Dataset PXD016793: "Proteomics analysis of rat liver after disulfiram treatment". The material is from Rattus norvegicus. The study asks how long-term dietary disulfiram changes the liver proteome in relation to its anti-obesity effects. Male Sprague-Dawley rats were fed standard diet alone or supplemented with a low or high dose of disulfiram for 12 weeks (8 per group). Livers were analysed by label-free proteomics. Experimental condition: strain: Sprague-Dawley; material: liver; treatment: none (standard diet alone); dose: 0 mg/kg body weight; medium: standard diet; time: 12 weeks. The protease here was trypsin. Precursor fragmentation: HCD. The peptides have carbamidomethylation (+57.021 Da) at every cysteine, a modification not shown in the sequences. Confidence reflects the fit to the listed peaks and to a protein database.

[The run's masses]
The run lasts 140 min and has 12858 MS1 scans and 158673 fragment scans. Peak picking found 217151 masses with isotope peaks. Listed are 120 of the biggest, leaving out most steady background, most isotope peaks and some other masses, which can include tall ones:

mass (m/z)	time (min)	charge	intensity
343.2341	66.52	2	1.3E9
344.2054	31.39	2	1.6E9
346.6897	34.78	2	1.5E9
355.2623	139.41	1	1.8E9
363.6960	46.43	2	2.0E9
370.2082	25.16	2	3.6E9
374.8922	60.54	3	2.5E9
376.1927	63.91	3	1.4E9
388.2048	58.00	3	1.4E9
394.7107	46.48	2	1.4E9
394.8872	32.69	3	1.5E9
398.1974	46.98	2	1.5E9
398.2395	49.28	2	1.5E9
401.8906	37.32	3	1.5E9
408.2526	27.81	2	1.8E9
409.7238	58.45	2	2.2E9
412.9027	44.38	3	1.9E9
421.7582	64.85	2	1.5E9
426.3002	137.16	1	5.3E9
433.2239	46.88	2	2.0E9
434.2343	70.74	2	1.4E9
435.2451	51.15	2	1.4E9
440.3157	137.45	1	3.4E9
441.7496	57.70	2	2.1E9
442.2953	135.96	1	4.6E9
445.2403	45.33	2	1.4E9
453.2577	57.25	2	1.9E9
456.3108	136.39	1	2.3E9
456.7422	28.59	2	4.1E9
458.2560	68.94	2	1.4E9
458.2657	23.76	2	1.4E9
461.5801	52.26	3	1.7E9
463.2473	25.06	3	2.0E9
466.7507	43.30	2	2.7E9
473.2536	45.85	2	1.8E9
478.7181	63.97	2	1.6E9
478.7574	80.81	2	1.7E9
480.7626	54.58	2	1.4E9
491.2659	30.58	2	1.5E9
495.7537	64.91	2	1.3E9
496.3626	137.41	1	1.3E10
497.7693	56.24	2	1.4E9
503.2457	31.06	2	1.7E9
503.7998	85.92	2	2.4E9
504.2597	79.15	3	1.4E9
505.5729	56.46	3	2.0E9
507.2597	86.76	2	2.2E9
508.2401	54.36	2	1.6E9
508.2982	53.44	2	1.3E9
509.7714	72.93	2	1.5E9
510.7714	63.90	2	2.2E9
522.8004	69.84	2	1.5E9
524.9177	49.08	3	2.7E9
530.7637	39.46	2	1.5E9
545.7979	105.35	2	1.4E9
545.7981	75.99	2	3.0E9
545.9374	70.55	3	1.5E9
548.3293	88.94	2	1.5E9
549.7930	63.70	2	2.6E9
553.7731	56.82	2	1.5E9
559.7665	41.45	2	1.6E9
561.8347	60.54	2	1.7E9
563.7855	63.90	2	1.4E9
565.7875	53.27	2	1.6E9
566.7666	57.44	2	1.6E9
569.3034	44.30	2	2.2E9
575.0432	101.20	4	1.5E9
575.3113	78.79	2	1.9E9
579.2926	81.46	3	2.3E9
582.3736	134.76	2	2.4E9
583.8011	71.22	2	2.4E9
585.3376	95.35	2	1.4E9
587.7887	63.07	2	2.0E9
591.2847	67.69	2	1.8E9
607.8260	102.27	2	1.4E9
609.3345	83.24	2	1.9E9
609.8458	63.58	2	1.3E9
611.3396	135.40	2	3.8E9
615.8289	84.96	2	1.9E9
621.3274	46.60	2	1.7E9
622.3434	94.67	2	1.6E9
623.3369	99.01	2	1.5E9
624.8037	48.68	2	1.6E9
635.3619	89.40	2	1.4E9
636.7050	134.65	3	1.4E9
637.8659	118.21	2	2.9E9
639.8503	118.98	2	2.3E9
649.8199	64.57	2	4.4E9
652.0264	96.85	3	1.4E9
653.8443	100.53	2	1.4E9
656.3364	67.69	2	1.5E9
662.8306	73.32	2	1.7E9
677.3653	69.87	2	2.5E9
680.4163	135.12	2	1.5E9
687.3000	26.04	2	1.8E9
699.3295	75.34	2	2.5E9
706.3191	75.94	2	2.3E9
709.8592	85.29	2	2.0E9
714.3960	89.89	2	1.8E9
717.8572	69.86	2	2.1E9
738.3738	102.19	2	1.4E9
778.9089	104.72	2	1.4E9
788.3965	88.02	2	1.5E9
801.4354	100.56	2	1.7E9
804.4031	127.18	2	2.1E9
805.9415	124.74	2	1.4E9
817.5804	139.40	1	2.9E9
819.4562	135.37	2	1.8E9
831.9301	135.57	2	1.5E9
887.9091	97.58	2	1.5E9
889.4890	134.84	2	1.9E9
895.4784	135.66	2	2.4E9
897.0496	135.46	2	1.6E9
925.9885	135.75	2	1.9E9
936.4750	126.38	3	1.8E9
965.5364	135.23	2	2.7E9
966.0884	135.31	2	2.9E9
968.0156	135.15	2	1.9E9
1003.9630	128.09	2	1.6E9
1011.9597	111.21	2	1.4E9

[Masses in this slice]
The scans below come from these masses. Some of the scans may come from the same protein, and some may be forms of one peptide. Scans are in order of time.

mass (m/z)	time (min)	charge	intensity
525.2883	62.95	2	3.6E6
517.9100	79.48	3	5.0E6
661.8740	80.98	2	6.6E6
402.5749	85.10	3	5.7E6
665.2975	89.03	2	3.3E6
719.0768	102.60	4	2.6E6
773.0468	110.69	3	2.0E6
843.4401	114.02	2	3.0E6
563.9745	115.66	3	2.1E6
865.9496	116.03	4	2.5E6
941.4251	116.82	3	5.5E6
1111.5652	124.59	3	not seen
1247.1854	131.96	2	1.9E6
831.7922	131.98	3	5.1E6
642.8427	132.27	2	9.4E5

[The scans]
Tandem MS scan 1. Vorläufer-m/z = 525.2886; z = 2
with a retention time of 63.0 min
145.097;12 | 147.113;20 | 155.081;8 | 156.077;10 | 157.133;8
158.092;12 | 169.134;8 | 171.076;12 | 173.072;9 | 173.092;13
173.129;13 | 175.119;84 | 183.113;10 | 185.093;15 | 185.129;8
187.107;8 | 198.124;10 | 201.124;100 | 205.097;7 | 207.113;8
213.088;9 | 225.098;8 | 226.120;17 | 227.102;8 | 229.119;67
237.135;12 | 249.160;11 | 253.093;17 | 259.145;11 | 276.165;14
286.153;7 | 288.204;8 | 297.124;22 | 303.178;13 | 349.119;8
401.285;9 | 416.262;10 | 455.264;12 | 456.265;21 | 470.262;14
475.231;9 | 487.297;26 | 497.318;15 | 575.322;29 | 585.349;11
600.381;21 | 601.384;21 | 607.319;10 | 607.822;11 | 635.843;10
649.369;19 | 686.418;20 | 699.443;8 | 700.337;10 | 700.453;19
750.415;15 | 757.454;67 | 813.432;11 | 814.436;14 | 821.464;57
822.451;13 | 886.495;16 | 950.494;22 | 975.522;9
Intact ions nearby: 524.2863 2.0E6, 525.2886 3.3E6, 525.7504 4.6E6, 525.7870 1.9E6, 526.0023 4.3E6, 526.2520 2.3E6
Peak annotations: [(175.12, "y1"), (288.20, "y2"), (401.29, "y3"), (649.37, "y5"), (750.42, "y6"), (821.46, "y7"), (950.49, "y8"), (229.12, "b2"), (158.09, "y1-NH3"), (686.42, "y6-CH4SO"), (757.45, "y7-CH4SO"), (886.50, "y8-CH4SO"), (201.12, "a2")]
Assignment: VEATTM(+15.99)LIR
Conf.: 99%
Also possible: -
From: Iron-sulfur cluster assembly factor IBA57, mitochondrial (Iba57, D4ADG2)
Probable co-eluting peptide: NSM(+15.99)VLALQR/2 at m/z 524.28, with y2 303.18, b3 349.12, y3 416.26, y4 487.30, y5 600.38

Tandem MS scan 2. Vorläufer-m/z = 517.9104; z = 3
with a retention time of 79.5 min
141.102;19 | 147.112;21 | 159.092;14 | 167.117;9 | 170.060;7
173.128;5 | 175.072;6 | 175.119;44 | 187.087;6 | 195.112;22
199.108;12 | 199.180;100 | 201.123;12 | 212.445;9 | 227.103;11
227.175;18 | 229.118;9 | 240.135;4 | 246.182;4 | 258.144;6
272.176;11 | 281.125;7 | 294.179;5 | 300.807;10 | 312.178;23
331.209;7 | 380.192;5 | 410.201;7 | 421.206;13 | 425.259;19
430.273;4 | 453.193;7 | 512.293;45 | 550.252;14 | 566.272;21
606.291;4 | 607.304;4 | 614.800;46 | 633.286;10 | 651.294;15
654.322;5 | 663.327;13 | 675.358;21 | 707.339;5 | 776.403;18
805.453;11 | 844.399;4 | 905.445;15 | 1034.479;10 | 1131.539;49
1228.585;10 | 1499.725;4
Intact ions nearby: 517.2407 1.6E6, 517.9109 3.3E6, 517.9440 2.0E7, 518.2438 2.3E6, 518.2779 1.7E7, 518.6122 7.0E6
Peak annotations: [(147.11, "y1"), (430.27, "y4"), (1131.54, "y10"), (566.27, "y10(2+)"), (1228.59, "y11"), (614.80, "y11(2+)"), (410.20, "y11(3+)"), (195.11, "b2"), (421.21, "b4"), (550.25, "b5"), (606.29, "y11-NH3(2+)"), (167.12, "a2")]
Assignment: PPEPEEENAEPVSK
Conf.: 35%
Also possible: -
From: FAS-associated factor 1 (Faf1, Q924K2), if the peptide is right

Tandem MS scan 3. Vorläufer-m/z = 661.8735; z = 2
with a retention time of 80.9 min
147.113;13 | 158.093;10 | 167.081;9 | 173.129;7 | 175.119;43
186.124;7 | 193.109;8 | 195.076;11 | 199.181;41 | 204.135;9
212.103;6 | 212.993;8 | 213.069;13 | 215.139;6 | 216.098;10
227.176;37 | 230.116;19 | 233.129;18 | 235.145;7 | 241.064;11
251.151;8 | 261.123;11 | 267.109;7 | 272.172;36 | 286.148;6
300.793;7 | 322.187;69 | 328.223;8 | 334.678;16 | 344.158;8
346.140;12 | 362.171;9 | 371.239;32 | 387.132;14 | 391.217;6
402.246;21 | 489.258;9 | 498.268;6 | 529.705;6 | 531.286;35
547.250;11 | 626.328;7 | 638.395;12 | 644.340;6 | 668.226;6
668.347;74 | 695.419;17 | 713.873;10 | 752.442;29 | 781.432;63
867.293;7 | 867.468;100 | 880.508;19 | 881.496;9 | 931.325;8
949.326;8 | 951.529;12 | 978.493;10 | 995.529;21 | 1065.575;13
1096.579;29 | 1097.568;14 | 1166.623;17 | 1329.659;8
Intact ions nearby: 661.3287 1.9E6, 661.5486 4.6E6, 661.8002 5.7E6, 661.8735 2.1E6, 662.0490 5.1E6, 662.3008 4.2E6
Peak annotations: [(175.12, "y1"), (272.17, "y2"), (371.24, "y3"), (638.40, "y6"), (695.42, "y7"), (752.44, "y8"), (867.47, "y9"), (995.53, "y10"), (498.27, "y10(2+)"), (1096.58, "y11"), (227.18, "b2"), (328.22, "b3"), (158.09, "y1-NH3"), (978.49, "y10-NH3"), (489.26, "y10-H2O(2+)"), (199.18, "a2"), (212.10, "internal GGP")]
Assignment: LLTQDGGPAVVPR
Conf.: 99%
Also possible: -
From: Iron-sulfur cluster assembly factor IBA57, mitochondrial (Iba57, D4ADG2)
Probable co-eluting peptide: CPEM(+15.99)TDQAHMPYTNAVIHEVQR/4 at m/z 661.55, with b3 387.13, y3 402.25, y4 531.29, y5 668.35, y6 781.43, y9 1065.58, y10 1166.62

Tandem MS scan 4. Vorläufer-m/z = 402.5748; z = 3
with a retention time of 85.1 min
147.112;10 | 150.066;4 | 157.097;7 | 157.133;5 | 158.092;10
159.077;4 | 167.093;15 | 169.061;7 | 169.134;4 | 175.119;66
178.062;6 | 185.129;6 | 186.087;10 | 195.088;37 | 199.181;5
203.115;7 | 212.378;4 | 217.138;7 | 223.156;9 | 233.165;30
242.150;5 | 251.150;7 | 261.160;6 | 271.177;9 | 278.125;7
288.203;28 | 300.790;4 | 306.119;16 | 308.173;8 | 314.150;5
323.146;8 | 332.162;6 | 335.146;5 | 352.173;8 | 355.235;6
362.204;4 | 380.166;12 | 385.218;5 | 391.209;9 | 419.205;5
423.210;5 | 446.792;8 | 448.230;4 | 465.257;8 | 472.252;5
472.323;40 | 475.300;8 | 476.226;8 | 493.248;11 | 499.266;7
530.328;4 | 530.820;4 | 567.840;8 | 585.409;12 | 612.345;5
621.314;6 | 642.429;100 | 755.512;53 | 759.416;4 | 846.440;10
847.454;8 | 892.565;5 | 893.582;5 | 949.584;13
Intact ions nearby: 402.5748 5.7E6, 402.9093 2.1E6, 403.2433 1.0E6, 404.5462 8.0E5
Peak annotations: [(175.12, "y1"), (288.20, "y2"), (472.32, "y4"), (585.41, "y5"), (642.43, "y6"), (755.51, "y7"), (892.57, "y8"), (446.79, "y8(2+)"), (949.58, "y9"), (475.30, "y9(2+)"), (567.84, "y11(2+)"), (621.31, "b7"), (158.09, "y1-NH3"), (271.18, "y2-NH3"), (530.82, "y10-NH3(2+)"), (157.13, "internal LA-CO"), (167.09, "internal GH-CO"), (185.13, "internal LA"), (186.09, "internal GQ"), (195.09, "internal GH"), (223.16, "internal HI-CO"), (242.15, "internal GLA"), (251.15, "internal HI"), (308.17, "internal GHI"), (323.15, "internal QGH"), (355.24, "internal IGLA"), (380.17, "internal GQGH")]
Assignment: AGQGHIGLALLR
Conf.: 99%
Also possible: -
From: Iron-sulfur cluster assembly factor IBA57, mitochondrial (Iba57, D4ADG2)

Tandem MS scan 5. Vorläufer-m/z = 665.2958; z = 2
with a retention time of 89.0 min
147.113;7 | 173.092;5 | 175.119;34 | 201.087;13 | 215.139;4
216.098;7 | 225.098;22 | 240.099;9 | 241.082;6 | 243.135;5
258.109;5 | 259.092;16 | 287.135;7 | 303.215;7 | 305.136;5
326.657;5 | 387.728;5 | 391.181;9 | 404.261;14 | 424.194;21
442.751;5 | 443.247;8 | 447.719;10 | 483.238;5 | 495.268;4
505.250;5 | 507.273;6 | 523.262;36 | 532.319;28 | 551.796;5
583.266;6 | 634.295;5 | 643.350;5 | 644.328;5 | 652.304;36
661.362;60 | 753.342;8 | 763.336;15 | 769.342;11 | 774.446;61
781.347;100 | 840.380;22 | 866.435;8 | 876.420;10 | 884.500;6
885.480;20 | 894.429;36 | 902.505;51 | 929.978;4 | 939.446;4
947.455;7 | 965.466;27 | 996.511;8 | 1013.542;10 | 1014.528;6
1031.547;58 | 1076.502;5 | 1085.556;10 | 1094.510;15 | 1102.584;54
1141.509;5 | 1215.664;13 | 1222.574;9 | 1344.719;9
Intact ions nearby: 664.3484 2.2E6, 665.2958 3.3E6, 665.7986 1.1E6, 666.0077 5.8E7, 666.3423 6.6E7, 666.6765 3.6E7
Peak annotations: [(175.12, "y1"), (583.27, "y4"), (769.34, "y5"), (840.38, "y6"), (939.45, "y7"), (1141.51, "y9")]
Assignment: STDSVAWTCFR
Conf.: 85%
Also possible: -
From: Iron-sulfur cluster assembly factor IBA57, mitochondrial (Iba57, D4ADG2)

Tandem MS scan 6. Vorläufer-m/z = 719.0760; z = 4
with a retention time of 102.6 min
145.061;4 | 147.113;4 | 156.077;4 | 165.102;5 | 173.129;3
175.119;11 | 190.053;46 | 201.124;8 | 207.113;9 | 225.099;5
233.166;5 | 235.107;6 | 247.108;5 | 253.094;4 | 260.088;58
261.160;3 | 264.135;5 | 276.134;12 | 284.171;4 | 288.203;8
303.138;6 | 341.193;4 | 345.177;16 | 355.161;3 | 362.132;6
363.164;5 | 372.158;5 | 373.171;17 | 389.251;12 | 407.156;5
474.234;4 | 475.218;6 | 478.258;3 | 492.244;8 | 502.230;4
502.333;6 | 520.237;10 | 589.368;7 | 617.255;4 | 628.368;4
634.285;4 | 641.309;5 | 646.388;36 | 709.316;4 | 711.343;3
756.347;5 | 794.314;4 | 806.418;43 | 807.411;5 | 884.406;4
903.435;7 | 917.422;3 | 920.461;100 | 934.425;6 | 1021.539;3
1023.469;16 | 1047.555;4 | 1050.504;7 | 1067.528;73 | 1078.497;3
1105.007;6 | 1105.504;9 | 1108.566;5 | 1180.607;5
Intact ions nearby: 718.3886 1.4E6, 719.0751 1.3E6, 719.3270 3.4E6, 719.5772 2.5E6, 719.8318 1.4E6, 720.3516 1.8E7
Peak annotations: [(147.11, "y1"), (284.17, "y2"), (341.19, "y3"), (478.26, "y4"), (641.31, "y5"), (756.35, "y6"), (884.41, "y7"), (492.24, "y8(2+)"), (917.42, "y15(2+)"), (1023.47, "y17(2+)"), (1105.01, "y18(2+)"), (190.05, "b1"), (303.14, "b2"), (372.16, "b3-H2O"), (1105.50, "y18(2+) M+1")]
Assignment: (+42.01)-M(+15.99)LSFQYPDVYRDETSVQDYHGHK
Conf.: 99%
Also possible: -
From: Prolyl endopeptidase (Prep, O70196)

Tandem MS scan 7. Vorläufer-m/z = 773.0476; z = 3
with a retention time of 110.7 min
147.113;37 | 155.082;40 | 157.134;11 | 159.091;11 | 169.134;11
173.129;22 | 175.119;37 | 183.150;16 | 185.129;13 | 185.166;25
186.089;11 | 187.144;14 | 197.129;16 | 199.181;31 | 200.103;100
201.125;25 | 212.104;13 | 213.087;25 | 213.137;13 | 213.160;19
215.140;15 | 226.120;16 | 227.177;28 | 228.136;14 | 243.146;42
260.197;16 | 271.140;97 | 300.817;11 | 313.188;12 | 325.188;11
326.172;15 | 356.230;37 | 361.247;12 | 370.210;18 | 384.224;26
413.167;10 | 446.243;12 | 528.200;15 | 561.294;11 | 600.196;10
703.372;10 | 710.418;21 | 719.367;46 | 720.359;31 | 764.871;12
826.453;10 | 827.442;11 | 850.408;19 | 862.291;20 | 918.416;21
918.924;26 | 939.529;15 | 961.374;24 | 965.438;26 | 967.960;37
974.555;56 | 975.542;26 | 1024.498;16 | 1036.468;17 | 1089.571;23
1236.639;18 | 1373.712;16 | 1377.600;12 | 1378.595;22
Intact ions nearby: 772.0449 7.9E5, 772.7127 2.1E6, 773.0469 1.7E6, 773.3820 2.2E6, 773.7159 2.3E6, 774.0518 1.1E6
Peak annotations: [(175.12, "y1"), (561.29, "y5"), (719.37, "y7"), (850.41, "y8"), (965.44, "y9"), (1036.47, "y10"), (1377.60, "y13"), (826.45, "b7"), (939.53, "b8"), (1378.60, "y13 M+1")]
Assignment: LKPDIVCIPDEADMGTADSLR picked at isotope +1
Conf.: 90%
Also possible: -
From: Translation initiation factor eIF2B subunit gamma (Eif2b3, P70541)

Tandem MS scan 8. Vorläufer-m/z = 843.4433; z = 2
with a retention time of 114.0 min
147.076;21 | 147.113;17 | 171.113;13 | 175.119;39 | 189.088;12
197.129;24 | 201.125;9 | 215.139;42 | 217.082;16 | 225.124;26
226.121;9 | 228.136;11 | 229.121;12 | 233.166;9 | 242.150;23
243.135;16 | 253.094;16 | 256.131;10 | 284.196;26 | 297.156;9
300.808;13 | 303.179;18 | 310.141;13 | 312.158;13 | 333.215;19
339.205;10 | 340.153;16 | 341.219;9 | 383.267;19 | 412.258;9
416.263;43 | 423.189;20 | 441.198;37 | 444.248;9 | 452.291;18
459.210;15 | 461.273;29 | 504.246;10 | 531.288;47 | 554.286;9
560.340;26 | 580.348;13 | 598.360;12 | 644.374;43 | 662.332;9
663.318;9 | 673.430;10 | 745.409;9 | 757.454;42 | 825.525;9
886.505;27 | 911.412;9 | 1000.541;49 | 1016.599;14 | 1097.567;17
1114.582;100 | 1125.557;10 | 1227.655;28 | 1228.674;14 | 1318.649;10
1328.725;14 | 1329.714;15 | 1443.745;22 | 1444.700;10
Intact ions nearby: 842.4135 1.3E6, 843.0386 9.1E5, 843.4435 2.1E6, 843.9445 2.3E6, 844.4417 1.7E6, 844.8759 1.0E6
Peak annotations: [(175.12, "y1"), (303.18, "y2"), (416.26, "y3"), (531.29, "y4"), (644.37, "y5"), (757.45, "y6"), (886.51, "y7"), (1000.54, "y8"), (1114.58, "y9"), (1227.66, "y10"), (1328.73, "y11"), (1443.75, "y12"), (243.14, "b2"), (459.21, "b4"), (1097.57, "y9-NH3"), (225.12, "b2-H2O"), (340.15, "b3-H2O"), (441.20, "b4-H2O"), (554.29, "b5-H2O"), (911.41, "b8-H2O"), (215.14, "a2"), (189.09, "internal DT-CO"), (201.13, "internal LD-CO"), (217.08, "internal DT"), (228.14, "internal LN"), (229.12, "internal LD"), (242.15, "internal LQ")]
Assignment: ELDTLNNEIIDLQR
Conf.: 99%
Also possible: -
From: Epidermal growth factor receptor pathway substrate 15 (Eps15, A0A8I5YC99)

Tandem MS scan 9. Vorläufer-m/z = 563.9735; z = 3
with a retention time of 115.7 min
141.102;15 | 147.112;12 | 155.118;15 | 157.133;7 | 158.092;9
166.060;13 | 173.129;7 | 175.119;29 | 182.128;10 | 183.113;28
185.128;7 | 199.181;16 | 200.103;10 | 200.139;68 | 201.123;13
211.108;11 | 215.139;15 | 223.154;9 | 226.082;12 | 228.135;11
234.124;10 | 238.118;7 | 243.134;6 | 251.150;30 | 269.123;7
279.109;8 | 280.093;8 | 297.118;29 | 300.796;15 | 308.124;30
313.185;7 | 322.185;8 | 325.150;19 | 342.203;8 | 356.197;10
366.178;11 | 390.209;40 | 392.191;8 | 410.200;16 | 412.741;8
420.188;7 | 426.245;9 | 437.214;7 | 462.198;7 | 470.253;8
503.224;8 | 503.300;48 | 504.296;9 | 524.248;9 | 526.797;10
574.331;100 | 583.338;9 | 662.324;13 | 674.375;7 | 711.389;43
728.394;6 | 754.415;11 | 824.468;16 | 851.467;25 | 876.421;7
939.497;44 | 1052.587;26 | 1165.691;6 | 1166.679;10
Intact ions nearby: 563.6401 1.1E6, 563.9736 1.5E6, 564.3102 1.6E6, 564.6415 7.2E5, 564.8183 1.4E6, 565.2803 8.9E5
Peak annotations: [(175.12, "y1"), (322.19, "y2"), (437.21, "y3"), (470.25, "b4"), (754.42, "b6"), (851.47, "b7"), (426.25, "b7(2+)"), (504.30, "b8(2+)"), (158.09, "y1-NH3"), (420.19, "y3-NH3")]
Assignment: QIVERQPRMLDFR picked at isotope +2
Conf.: 60%
Also possible: -
From: FAS-associated factor 1 (Faf1, Q924K2), if the peptide is right

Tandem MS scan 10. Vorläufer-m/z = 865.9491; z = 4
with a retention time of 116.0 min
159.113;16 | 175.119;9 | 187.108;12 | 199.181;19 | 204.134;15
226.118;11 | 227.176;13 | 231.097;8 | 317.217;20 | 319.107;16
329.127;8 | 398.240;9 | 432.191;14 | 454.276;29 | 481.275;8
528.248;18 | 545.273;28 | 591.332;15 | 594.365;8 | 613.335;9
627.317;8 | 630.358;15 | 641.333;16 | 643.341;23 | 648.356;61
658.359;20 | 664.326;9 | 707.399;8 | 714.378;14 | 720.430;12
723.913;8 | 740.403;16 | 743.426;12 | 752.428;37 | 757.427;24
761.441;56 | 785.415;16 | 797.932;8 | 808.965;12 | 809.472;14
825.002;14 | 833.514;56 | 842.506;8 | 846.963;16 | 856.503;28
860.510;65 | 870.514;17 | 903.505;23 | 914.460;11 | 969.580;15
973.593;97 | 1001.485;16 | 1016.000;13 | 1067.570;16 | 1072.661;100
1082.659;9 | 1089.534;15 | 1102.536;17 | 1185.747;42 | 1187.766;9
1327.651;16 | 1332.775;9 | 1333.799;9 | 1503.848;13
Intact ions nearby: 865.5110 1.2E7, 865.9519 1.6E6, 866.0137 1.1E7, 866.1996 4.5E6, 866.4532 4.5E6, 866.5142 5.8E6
Peak annotations: [(175.12, "y1"), (643.34, "y5"), (714.38, "y6"), (785.42, "y7"), (914.46, "y8"), (1001.49, "y9"), (1102.54, "y10"), (1327.65, "y12"), (664.33, "y12(2+)"), (846.96, "b15(2+)"), (903.51, "b16(2+)"), (1067.57, "b19(2+)"), (743.43, "b7-H2O")]
Assignment: KVAVEPHPELHVWAVLPCAPQTSEAAPLEER
Conf.: 90%
Also possible: -
From: Iron-sulfur cluster assembly factor IBA57, mitochondrial (Iba57, D4ADG2)
Probable co-eluting peptide: LLGNM(+15.99)IVIVLGHHLGK/2 at m/z 865.51, with y2 204.13, b2 227.18, y3 317.22, b4 398.24, y4 454.28, b5 545.27, y5 591.33, y6 648.36, b6 658.36, b7 757.43, y7 761.44, y8 860.51, b8 870.51, b9 969.58, y9 973.59, y10 1072.66, b10 1082.66, y11 1185.75, y12 1332.78, y14 1503.85

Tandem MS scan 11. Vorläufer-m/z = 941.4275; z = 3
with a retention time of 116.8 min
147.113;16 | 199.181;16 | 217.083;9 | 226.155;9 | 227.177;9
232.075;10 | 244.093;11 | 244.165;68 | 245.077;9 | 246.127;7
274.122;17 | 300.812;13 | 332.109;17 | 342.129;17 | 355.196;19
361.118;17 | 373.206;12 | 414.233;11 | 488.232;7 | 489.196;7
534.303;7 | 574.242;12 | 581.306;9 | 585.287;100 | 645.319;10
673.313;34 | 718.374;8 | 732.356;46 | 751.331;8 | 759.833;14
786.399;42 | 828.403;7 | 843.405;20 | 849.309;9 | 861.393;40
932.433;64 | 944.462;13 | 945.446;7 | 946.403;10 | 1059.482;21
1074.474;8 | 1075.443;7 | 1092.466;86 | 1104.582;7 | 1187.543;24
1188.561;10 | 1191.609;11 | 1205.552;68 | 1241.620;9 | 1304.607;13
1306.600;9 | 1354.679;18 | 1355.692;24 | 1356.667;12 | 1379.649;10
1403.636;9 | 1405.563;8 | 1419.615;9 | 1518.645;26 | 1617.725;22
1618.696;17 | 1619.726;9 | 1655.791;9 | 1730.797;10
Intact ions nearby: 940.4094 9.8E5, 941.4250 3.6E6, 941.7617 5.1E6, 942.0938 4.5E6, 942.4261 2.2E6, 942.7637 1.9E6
Peak annotations: [(147.11, "y1"), (244.17, "y2"), (373.21, "y3"), (488.23, "y4"), (585.29, "y5"), (732.36, "y6"), (861.39, "y7"), (932.43, "y8"), (1092.47, "y9"), (1205.55, "y10"), (1304.61, "y11"), (274.12, "b2"), (574.24, "b4"), (673.31, "b5"), (786.40, "b6"), (843.41, "b7"), (944.46, "b8"), (1059.48, "b9"), (1187.54, "b10"), (1403.64, "b12"), (1518.65, "b13"), (759.83, "b13(2+)"), (1617.73, "b14"), (1730.80, "b15"), (226.16, "y2-H2O"), (355.20, "y3-H2O"), (1074.47, "y9-H2O"), (1075.44, "y9-NH3"), (1618.70, "y14-NH3"), (246.13, "a2"), (645.32, "a5"), (217.08, "internal TD"), (232.08, "internal CA"), (244.09, "internal DQ"), (245.08, "internal ED"), (332.11, "internal SED"), (342.13, "internal PDE"), (361.12, "internal CAE"), (489.20, "internal EFPD")]
Assignment: LCYHVLGTDQSEDVLCAEFPDEPK
Conf.: 99%
Also possible: -
From: Prolyl endopeptidase (Prep, O70196)

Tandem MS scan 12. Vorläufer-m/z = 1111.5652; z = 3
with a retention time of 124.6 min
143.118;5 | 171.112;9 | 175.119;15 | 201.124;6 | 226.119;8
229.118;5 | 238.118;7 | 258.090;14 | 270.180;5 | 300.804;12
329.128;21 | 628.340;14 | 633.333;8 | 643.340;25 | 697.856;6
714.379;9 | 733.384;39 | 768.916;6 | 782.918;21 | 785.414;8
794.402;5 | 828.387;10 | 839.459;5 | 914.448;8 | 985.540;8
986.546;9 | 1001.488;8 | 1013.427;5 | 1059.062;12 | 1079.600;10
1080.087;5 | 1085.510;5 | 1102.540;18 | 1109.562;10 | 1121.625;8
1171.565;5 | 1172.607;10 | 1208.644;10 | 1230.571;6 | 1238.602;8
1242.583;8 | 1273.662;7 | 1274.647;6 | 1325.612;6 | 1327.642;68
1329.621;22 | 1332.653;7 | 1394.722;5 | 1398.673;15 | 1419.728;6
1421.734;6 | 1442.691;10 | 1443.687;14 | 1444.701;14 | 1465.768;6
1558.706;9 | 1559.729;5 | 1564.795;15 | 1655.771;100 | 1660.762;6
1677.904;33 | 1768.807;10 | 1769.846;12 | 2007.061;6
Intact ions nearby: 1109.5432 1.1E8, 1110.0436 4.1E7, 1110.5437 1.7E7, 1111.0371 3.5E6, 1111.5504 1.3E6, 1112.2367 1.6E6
Against scan 10, this peptide measures about 128.09 Da lighter. The peaks in common include scan 10's y1, y5, y6, y7, y8, y9, y10 and y12. Moved by the same mass, divided by the ion's charge: that scan's b15(2+) to 782.92 (b14(2+) here), b16(2+) to 839.46 (b15(2+) here).
Peak annotations: [(175.12, "y1"), (643.34, "y5"), (714.38, "y6"), (785.41, "y7"), (914.45, "y8"), (1001.49, "y9"), (1102.54, "y10"), (1327.64, "y12"), (1398.67, "y13"), (1558.71, "y14"), (1655.77, "y15"), (828.39, "y15(2+)"), (171.11, "b2"), (270.18, "b3"), (633.33, "b6"), (1109.56, "b10"), (1208.64, "b11"), (1394.72, "b12"), (697.86, "b12(2+)"), (1465.77, "b13"), (733.38, "b13(2+)"), (782.92, "b14(2+)"), (1677.90, "b15"), (839.46, "b15(2+)"), (1274.65, "b23(2+)"), (1085.51, "y10-NH3"), (143.12, "a2"), (201.12, "internal VE-CO"), (226.12, "internal PQ"), (229.12, "internal VE"), (258.09, "internal PC"), (329.13, "internal PCA")]
Assignment: VAVEPHPELHVWAVLPCAPQTSEAAPLEER
Conf.: 99%
Also possible: -
From: Iron-sulfur cluster assembly factor IBA57, mitochondrial (Iba57, D4ADG2)

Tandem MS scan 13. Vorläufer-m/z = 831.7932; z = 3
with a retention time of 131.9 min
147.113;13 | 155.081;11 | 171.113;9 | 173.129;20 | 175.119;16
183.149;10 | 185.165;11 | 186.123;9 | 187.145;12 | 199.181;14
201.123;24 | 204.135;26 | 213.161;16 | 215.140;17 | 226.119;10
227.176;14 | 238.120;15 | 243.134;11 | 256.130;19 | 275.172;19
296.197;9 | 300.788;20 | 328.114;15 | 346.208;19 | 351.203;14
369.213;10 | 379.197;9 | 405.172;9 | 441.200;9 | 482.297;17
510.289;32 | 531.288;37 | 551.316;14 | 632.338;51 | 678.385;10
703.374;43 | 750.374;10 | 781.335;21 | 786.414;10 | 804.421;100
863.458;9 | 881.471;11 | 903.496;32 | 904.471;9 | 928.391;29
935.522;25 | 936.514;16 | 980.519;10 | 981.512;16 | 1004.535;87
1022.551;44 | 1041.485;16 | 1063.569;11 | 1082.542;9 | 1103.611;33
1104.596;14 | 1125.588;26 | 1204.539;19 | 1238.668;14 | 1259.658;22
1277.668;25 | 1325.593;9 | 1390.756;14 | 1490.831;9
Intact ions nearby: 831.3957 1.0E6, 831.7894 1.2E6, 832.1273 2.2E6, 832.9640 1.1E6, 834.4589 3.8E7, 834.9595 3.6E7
Peak annotations: [(147.11, "y1"), (204.14, "y2"), (275.17, "y3"), (346.21, "y4"), (531.29, "y6"), (632.34, "y7"), (703.37, "y8"), (804.42, "y9"), (903.50, "y10"), (1004.54, "y11"), (1103.61, "y12"), (243.13, "b2"), (510.29, "b5"), (678.39, "b7"), (935.52, "b10"), (1022.55, "b11"), (1277.67, "b14"), (1390.76, "b15"), (186.12, "y2-H2O"), (786.41, "y9-H2O"), (379.20, "b4-H2O"), (1259.66, "b14-H2O"), (215.14, "a2"), (482.30, "a5"), (155.08, "internal GP"), (171.11, "internal GI"), (173.13, "internal IS-CO"), (185.17, "internal LV-CO"), (201.12, "internal IS"), (213.16, "internal LV"), (238.12, "internal PAS-H2O"), (256.13, "internal PAS"), (369.21, "internal LPAS")]
Assignment: LEGPLPASGISPGTLVTVTATGQAAGK
Conf.: 99%
Also possible: -
From: Iron-sulfur cluster assembly factor IBA57, mitochondrial (Iba57, D4ADG2)

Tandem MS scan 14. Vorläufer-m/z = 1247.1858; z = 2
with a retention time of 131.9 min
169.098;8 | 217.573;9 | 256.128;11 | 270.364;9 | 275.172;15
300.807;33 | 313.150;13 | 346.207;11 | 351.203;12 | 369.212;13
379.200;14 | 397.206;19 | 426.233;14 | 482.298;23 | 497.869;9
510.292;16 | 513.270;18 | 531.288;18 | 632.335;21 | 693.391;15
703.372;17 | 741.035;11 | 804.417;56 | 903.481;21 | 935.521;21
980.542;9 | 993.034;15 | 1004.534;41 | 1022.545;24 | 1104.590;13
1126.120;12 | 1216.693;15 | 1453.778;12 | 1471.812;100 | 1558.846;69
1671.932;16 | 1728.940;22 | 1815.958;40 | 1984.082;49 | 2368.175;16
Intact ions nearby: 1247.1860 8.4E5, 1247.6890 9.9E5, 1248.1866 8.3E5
The same neutral mass as scan 13, at another charge and at about the same time. The peaks in common include that scan's y3, y4, y6, y7, y8, y9, y10 and y11.
Peak annotations: [(275.17, "y3"), (346.21, "y4"), (531.29, "y6"), (632.34, "y7"), (703.37, "y8"), (804.42, "y9"), (903.48, "y10"), (1004.53, "y11"), (1216.69, "y13"), (1471.81, "y16"), (1558.85, "y17"), (1671.93, "y18"), (1728.94, "y19"), (1815.96, "y20"), (1984.08, "y22"), (1126.12, "y25(2+)"), (397.21, "b4"), (510.29, "b5"), (935.52, "b10"), (1022.55, "b11"), (1453.78, "y16-H2O"), (379.20, "b4-H2O"), (369.21, "a4"), (482.30, "a5"), (169.10, "internal PA"), (256.13, "internal PAS"), (313.15, "internal PASG"), (426.23, "internal PASGI"), (513.27, "internal PASGIS")]
Assignment: LEGPLPASGISPGTLVTVTATGQAAGK
Conf.: 99%
Also possible: -
From: Iron-sulfur cluster assembly factor IBA57, mitochondrial (Iba57, D4ADG2)

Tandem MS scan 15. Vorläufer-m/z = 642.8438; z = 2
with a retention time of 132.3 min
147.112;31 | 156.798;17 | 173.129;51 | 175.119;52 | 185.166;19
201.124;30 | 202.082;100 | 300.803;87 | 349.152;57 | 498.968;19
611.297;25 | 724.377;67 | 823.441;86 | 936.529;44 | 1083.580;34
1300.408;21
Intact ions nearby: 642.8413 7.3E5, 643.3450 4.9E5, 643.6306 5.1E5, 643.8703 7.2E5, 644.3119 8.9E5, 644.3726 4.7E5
Peak annotations: [(175.12, "y1"), (611.30, "y4"), (724.38, "y5"), (823.44, "y6"), (936.53, "y7"), (202.08, "b2"), (349.15, "b3")]
Assignment: SNFLVLCYLR
Conf.: 99%
Also possible: -
From: Prolyl endopeptidase (Prep, O70196)

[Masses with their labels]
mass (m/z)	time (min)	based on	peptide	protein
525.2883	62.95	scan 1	VEATTM(+15.99)LIR	Iba57
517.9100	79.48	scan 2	PPEPEEENAEPVSK (only a guess)	Faf1, if the peptide is right
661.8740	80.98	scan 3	LLTQDGGPAVVPR	Iba57
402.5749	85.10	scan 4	AGQGHIGLALLR	Iba57
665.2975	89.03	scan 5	STDSVAWTCFR	Iba57
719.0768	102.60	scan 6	(+42.01)-M(+15.99)LSFQYPDVYRDETSVQDYHGHK	Prep
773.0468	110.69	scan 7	LKPDIVCIPDEADMGTADSLR picked at isotope +1	Eif2b3
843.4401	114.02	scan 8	ELDTLNNEIIDLQR	Eps15
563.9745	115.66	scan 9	QIVERQPRMLDFR picked at isotope +2 (uncertain)	Faf1, if the peptide is right
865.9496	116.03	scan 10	KVAVEPHPELHVWAVLPCAPQTSEAAPLEER	Iba57
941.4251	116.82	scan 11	LCYHVLGTDQSEDVLCAEFPDEPK	Prep
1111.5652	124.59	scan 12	VAVEPHPELHVWAVLPCAPQTSEAAPLEER	Iba57
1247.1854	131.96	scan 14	LEGPLPASGISPGTLVTVTATGQAAGK	Iba57
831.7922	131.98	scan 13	LEGPLPASGISPGTLVTVTATGQAAGK	Iba57
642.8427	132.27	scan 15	SNFLVLCYLR	Prep

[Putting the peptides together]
- Scans 1, 3, 4, 5, 10, 12, 13 and 14: 7 peptides of Iron-sulfur cluster assembly factor IBA57, mitochondrial (Iba57, D4ADG2). These scans cover residues 42-52, 149-188, 199-211, 285-311 and 314-325 of its 358 residues.
- Scans 6, 11 and 15: 3 peptides of Prolyl endopeptidase (Prep, O70196). These scans cover residues 1-23, 210-233 and 346-355 of its 710 residues.